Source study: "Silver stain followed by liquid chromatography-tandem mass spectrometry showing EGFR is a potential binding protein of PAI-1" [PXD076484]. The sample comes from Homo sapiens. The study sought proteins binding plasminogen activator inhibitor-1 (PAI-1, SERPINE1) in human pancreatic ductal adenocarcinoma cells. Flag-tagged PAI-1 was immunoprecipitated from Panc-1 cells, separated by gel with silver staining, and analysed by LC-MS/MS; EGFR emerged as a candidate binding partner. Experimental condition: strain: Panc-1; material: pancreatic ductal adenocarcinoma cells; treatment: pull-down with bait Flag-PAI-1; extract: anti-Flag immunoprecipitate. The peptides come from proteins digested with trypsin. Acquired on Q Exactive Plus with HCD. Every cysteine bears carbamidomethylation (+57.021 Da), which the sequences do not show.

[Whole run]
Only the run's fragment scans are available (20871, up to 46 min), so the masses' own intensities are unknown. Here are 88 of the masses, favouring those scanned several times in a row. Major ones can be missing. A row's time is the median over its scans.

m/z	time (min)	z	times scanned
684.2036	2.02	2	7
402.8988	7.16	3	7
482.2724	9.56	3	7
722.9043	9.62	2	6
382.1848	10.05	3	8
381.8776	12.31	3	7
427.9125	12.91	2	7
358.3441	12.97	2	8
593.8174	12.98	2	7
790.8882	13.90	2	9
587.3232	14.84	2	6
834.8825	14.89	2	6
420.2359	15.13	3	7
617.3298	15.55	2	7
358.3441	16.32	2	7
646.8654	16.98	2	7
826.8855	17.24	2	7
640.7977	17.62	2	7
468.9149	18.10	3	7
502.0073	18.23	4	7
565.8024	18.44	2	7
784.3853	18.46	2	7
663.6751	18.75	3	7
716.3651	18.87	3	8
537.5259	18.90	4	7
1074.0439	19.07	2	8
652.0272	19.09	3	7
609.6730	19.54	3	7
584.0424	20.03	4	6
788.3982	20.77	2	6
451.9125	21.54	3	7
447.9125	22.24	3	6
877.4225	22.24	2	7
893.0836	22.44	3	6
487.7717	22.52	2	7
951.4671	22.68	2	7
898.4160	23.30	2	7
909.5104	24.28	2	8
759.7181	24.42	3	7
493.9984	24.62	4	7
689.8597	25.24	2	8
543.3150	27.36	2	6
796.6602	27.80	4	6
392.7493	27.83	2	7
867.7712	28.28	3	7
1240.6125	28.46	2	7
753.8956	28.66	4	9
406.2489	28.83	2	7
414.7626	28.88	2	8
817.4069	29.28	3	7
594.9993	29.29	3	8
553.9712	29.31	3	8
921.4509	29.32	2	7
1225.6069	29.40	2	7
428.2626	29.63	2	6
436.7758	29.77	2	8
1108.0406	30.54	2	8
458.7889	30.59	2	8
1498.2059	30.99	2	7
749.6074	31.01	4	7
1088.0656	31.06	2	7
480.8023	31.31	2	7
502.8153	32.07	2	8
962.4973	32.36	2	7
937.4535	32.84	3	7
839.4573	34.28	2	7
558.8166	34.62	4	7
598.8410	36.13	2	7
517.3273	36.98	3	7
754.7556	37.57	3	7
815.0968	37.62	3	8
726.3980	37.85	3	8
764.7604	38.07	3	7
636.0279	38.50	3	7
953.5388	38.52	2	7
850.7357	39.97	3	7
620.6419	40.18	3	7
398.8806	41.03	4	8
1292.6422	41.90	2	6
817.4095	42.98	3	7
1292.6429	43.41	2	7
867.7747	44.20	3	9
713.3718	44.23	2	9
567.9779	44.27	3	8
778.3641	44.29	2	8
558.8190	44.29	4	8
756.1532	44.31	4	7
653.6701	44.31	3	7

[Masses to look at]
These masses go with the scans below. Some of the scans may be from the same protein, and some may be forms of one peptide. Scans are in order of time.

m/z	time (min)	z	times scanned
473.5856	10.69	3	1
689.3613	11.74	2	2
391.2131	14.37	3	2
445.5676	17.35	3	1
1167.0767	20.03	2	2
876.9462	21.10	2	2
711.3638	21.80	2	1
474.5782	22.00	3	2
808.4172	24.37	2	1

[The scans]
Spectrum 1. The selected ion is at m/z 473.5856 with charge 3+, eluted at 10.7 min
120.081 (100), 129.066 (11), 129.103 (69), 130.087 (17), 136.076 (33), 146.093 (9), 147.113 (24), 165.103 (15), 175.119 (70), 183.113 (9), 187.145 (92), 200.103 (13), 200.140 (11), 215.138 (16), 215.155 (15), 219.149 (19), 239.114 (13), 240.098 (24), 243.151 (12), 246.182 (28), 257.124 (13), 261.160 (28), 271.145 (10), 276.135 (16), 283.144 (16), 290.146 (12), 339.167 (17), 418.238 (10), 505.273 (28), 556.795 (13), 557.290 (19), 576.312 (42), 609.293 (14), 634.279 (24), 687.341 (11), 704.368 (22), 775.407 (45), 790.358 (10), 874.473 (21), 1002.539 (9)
Sequence: [Acetyl]-VFQQVAQASKDR
Conf.: strong, 85%
Source protein: Plasminogen activator inhibitor 1 (SERPINE1, P05121)
Explained peaks:
ion	m/z
y1	175.12
y2	290.15
y3	418.24
y4	505.27
y5	576.31
y6	704.37
y7	775.41
y8	874.47
y9	1002.54
y6-NH3	687.34
y10-NH3^2	557.29
b2-H2O	271.15
b10-NH3^2	556.80
a2	261.16
AQ internal	200.10
QQ internal	257.12
FQ internal	276.14
Imm-F	120.08

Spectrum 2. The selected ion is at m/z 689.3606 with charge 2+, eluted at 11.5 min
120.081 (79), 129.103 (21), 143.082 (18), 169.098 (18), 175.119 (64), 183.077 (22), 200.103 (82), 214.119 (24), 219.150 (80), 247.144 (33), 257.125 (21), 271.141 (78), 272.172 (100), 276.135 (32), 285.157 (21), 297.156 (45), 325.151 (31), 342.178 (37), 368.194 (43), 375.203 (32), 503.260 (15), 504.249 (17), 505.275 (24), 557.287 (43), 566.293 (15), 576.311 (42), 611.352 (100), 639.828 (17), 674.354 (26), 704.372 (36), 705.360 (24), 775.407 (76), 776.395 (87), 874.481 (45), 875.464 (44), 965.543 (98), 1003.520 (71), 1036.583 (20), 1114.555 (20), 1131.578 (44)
Against scan 1, the neutral mass is about 41.03 Da lighter. The peaks in common include that scan's y1, y4, y5, y6, y7 and y8.
Sequence: VFQQ[Deamidated]VAQASKDR
Conf.: strong, 90%
Source protein: Plasminogen activator inhibitor 1 (SERPINE1, P05121)
Explained peaks:
ion	m/z
y1	175.12
y4	505.28
y5	576.31
y6	704.37
y7	775.41
y8	874.48
y9	1003.52
y10	1131.58
y10^2	566.29
y11^2	639.83
b2	247.14
b3	375.20
b4	504.25
b6	674.35
y10-NH3	1114.56
y10-H2O^2	557.29
a2	219.15
AQ internal	200.10
AQA internal	271.14
FQ internal	276.14
Imm-F	120.08

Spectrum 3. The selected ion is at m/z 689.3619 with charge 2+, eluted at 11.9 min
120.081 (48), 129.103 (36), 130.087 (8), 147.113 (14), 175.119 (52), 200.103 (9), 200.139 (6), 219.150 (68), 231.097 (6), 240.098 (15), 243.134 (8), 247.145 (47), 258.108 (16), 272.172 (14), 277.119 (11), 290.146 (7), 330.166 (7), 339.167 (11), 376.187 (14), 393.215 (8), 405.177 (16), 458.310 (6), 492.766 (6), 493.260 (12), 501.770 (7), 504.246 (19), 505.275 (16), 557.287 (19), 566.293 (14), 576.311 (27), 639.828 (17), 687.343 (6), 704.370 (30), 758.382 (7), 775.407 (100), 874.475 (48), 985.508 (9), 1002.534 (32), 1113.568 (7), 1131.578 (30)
Same precursor as scan 2 and at about the same time. A modification may sit on another residue here, which would move the fragments between the two sites. Recurring here: scan 2's y4, y5, y6, y7, y8, y10, y10^2 and y11^2.
Sequence: VFQ[Deamidated]QVAQASKDR
Conf.: very strong, 99%
Source protein: Plasminogen activator inhibitor 1 (SERPINE1, P05121)
Explained peaks:
ion	m/z
y1	175.12
y2	290.15
y4	505.28
y5	576.31
y6	704.37
y7	775.41
y8	874.48
y9	1002.53
y9^2	501.77
y10	1131.58
y10^2	566.29
y11^2	639.83
b2	247.15
b3	376.19
b4	504.25
y6-NH3	687.34
y7-NH3	758.38
y9-NH3	985.51
y9-H2O^2	492.77
y9-NH3^2	493.26
y10-H2O	1113.57
y10-H2O^2	557.29
a2	219.15
AQ internal	200.10
Q[Deamidated]Q internal	258.11
FQ[Deamidated] internal	277.12
FQ[Deamidated]Q internal	405.18
Imm-F	120.08

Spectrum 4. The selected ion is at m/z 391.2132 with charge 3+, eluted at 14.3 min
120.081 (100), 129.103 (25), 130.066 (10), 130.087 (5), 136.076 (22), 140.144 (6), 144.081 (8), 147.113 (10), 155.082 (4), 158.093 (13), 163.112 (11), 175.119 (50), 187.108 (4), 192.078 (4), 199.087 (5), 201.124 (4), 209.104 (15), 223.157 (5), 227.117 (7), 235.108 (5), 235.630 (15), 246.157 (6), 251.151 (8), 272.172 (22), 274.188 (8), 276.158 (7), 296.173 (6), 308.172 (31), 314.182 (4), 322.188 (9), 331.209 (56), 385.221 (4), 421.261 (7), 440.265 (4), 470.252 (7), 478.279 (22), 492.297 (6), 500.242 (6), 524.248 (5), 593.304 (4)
Sequence: VAHLASDFGVR
Conf.: very strong, 99%
Source protein: Plasminogen activator inhibitor 1 (SERPINE1, P05121)
Explained peaks:
ion	m/z
y1	175.12
y2	274.19
y3	331.21
y4	478.28
y5	593.30
b3	308.17
b4	421.26
b5	492.30
y1-NH3	158.09
y3-NH3	314.18
AH internal	209.10
HL-CO internal	223.16
HL internal	251.15
AHL internal	322.19
Imm-F	120.08

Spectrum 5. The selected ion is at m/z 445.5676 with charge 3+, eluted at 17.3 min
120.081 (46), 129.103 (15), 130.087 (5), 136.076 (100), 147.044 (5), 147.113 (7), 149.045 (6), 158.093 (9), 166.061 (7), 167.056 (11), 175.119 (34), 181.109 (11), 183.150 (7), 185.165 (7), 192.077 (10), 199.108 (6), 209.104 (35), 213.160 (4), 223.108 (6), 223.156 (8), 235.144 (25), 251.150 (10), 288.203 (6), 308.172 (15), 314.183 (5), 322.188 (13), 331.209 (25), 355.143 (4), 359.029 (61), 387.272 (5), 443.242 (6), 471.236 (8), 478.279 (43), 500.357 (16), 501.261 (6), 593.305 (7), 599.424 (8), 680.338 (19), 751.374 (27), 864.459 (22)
Relative to scan 4, the neutral mass is about 163.06 Da heavier. The peaks in common include scan 4's y1, y3, y4 and y5. Shifted by that mass: scan 4's b3 to 471.24 (b4 here).
Sequence: YVAHLASDFGVR
Conf.: very strong, 99%
Source protein: Plasminogen activator inhibitor 1 (SERPINE1, P05121)
Explained peaks:
ion	m/z
y1	175.12
y3	331.21
y4	478.28
y5	593.31
y6	680.34
y7	751.37
y8	864.46
y9^2	501.26
b4	471.24
y1-NH3	158.09
y3-NH3	314.18
a2	235.14
a4	443.24
AH-CO internal	181.11
AH internal	209.10
HL-CO internal	223.16
HL internal	251.15
VAH internal	308.17
AHL internal	322.19
Imm-F	120.08
Imm-Y	136.08

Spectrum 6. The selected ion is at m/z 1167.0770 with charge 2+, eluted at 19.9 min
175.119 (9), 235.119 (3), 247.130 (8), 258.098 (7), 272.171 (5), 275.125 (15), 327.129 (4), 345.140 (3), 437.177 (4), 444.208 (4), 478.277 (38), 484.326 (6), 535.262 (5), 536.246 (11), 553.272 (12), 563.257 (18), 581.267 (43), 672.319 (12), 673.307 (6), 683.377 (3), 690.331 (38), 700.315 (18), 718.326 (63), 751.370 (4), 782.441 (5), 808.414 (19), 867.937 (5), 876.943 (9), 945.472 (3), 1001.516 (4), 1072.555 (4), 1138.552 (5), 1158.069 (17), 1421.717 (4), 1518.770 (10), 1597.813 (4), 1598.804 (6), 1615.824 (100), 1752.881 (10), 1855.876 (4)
Against scan 5, this peptide measures about 998.46 Da heavier. Recurring here: scan 5's y1, y4 and y7.
Sequence: EGSAVHHPPSYVAHLASDFGVR
Conf.: very strong, 99%
Source protein: Plasminogen activator inhibitor 1 (SERPINE1, P05121)
Explained peaks:
ion	m/z
y1	175.12
y4	478.28
y7	751.37
y9	1001.52
y10	1072.56
y13	1421.72
y14	1518.77
y15	1615.82
y15^2	808.41
y16	1752.88
y16^2	876.94
y17^2	945.47
b4	345.14
b5	444.21
b6	581.27
b7	718.33
b18	1855.88
y15-H2O	1597.81
y15-NH3	1598.80
y16-H2O^2	867.94
b4-H2O	327.13
b6-H2O	563.26
b7-H2O	700.32
a6	553.27
a7	690.33
parent-H2O^2	1158.07
HP internal	235.12
HH-CO internal	247.13
HH internal	275.13

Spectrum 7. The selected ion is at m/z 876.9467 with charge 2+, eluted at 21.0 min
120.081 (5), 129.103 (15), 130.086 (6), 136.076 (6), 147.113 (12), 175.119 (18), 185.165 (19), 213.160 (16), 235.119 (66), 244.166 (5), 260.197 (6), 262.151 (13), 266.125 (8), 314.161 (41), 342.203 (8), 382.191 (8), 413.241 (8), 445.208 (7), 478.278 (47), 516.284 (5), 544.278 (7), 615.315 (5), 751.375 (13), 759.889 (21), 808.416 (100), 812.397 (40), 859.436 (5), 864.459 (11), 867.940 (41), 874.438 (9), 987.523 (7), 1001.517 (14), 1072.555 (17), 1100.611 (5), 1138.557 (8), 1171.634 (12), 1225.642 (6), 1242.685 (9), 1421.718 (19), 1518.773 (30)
Against scan 5, this peptide measures about 418.20 Da heavier. Shared peaks include that scan's y1, y4, y7 and y8.
Sequence: HPPSYVAHLASDFGVR
Conf.: very strong, 99%
Source protein: Plasminogen activator inhibitor 1 (SERPINE1, P05121)
Explained peaks:
ion	m/z
y1	175.12
y4	478.28
y7	751.38
y8	864.46
y9	1001.52
y10	1072.56
y11	1171.63
y13	1421.72
y14	1518.77
y14^2	759.89
y15^2	808.42
b2	235.12
b3-H2O	314.16
parent-H2O^2	867.94
PPSY internal	445.21
PPSYV internal	544.28
PPSYVA internal	615.32
Imm-F	120.08
Imm-Y	136.08

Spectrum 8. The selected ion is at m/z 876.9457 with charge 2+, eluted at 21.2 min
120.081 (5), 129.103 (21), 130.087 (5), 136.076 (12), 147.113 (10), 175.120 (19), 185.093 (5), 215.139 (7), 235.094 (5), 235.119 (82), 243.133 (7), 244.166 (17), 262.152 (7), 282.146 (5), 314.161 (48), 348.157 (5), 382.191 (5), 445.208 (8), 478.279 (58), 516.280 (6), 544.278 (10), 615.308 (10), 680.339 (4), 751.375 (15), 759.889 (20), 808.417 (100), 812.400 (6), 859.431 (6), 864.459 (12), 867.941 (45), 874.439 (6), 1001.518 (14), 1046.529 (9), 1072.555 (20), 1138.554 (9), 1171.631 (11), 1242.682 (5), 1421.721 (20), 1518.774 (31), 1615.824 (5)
Same precursor as scan 7 and at about the same time. The peaks in common include that scan's y8, y9, y10, y11, y13, y14, y14^2 and y15^2.
Sequence: HPPSYVAHLASDFGVR
Conf.: very strong, 99%
Source protein: Plasminogen activator inhibitor 1 (SERPINE1, P05121)
Explained peaks:
ion	m/z
y1	175.12
y4	478.28
y6	680.34
y7	751.38
y8	864.46
y9	1001.52
y10	1072.56
y11	1171.63
y13	1421.72
y14	1518.77
y14^2	759.89
y15	1615.82
y15^2	808.42
b2	235.12
b3-H2O	314.16
parent-H2O^2	867.94
PS internal	185.09
PPS internal	282.15
PSY internal	348.16
PPSY internal	445.21
PPSYV internal	544.28
Imm-F	120.08
Imm-Y	136.08

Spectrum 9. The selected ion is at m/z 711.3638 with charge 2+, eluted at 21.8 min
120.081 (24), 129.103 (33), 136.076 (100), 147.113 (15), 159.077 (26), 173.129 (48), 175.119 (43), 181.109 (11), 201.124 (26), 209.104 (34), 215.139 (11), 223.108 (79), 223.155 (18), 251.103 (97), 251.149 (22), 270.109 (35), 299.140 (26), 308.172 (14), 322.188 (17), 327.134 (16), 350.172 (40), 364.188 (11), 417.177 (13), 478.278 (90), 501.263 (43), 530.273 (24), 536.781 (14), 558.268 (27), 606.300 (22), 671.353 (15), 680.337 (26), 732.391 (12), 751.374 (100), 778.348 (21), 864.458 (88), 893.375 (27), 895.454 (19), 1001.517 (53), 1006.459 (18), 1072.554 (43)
Relative to scan 5, this peptide measures about 87.03 Da heavier. Shared peaks include scan 5's y1, y4, y6, y7, y8 and y9^2. Moved by the same mass: scan 5's b4 to 558.27 (b5 here).
Sequence: SYVAHLASDFGVR
Conf.: very strong, 99%
Source protein: Plasminogen activator inhibitor 1 (SERPINE1, P05121)
Explained peaks:
ion	m/z
y1	175.12
y4	478.28
y6	680.34
y7	751.37
y8	864.46
y9	1001.52
y9^2	501.26
y10	1072.55
y10^2	536.78
b2	251.10
b3	350.17
b5	558.27
b6	671.35
a2	223.11
a5	530.27
AS internal	159.08
AH-CO internal	181.11
AH internal	209.10
HL-CO internal	223.16
HL internal	251.15
VAH internal	308.17
AHL internal	322.19
Imm-F	120.08
Imm-Y	136.08

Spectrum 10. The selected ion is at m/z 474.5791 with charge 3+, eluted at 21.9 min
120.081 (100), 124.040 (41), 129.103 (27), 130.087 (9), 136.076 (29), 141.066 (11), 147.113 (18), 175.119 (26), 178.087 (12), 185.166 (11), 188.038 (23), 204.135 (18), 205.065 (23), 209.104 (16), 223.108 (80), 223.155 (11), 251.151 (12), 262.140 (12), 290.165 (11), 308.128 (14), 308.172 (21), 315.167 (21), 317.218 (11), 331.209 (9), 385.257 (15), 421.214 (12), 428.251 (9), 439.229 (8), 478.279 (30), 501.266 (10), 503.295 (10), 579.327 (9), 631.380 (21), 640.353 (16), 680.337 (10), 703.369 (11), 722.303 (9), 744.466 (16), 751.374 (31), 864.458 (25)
The same neutral mass as scan 9, at another charge and at about the same time. The peaks in common include that scan's y1, y4, y6, y7, y8 and y9^2.
Sequence: SYVAHLASDFGVR
Conf.: very strong, 99%
Source protein: Plasminogen activator inhibitor 1 (SERPINE1, P05121)
Explained peaks:
ion	m/z
y1	175.12
y3	331.21
y4	478.28
y6	680.34
y7	751.37
y8	864.46
y9^2	501.27
a2	223.11
AH internal	209.10
HL-CO internal	223.16
HL internal	251.15
VAH internal	308.17
Imm-F	120.08
Imm-Y	136.08

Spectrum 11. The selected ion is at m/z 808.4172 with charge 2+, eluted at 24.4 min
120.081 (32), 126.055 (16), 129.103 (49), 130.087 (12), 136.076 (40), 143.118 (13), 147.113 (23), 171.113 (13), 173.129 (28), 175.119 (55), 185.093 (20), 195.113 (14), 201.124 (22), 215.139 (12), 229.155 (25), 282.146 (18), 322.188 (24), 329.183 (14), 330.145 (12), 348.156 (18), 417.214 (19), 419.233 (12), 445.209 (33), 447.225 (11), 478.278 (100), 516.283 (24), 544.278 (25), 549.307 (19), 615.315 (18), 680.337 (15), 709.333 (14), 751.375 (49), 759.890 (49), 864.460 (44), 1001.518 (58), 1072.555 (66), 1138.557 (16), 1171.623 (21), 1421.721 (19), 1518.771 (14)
Compared with scan 8, the neutral mass is about 137.06 Da lighter. Shared peaks include that scan's y7, y8, y9, y10, y11, y13, y14 and y14^2.
Sequence: PPSYVAHLASDFGVR
Conf.: very strong, 99%
Source protein: Plasminogen activator inhibitor 1 (SERPINE1, P05121)
Explained peaks:
ion	m/z
y1	175.12
y4	478.28
y6	680.34
y7	751.38
y8	864.46
y9	1001.52
y10	1072.56
y11	1171.62
y13	1421.72
y14	1518.77
y14^2	759.89
b2	195.11
b3	282.15
b4	445.21
b5	544.28
b6	615.32
b11	1138.56
a4	417.21
a5	516.28
VA-CO internal	143.12
VA internal	171.11
PS internal	185.09
AHL internal	322.19
PSY-H2O internal	330.15
PSY internal	348.16
PSYV internal	447.23
Imm-F	120.08
Imm-Y	136.08

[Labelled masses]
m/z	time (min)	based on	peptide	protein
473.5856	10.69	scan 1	[Acetyl]-VFQQVAQASKDR	SERPINE1
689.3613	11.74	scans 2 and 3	VFQ[Deamidated]QVAQASKDR	SERPINE1
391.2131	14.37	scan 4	VAHLASDFGVR	SERPINE1
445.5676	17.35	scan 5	YVAHLASDFGVR	SERPINE1
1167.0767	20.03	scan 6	EGSAVHHPPSYVAHLASDFGVR	SERPINE1
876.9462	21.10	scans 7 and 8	HPPSYVAHLASDFGVR	SERPINE1
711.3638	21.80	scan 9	SYVAHLASDFGVR	SERPINE1
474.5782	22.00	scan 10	SYVAHLASDFGVR	SERPINE1
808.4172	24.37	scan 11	PPSYVAHLASDFGVR	SERPINE1

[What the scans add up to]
- Scans 1, 2, 3, 4, 5, 6, 7, 8, 9, 10 and 11: 7 peptides of Plasminogen activator inhibitor 1 (SERPINE1, P05121). These scans cover residues 20-53 of its 402 residues.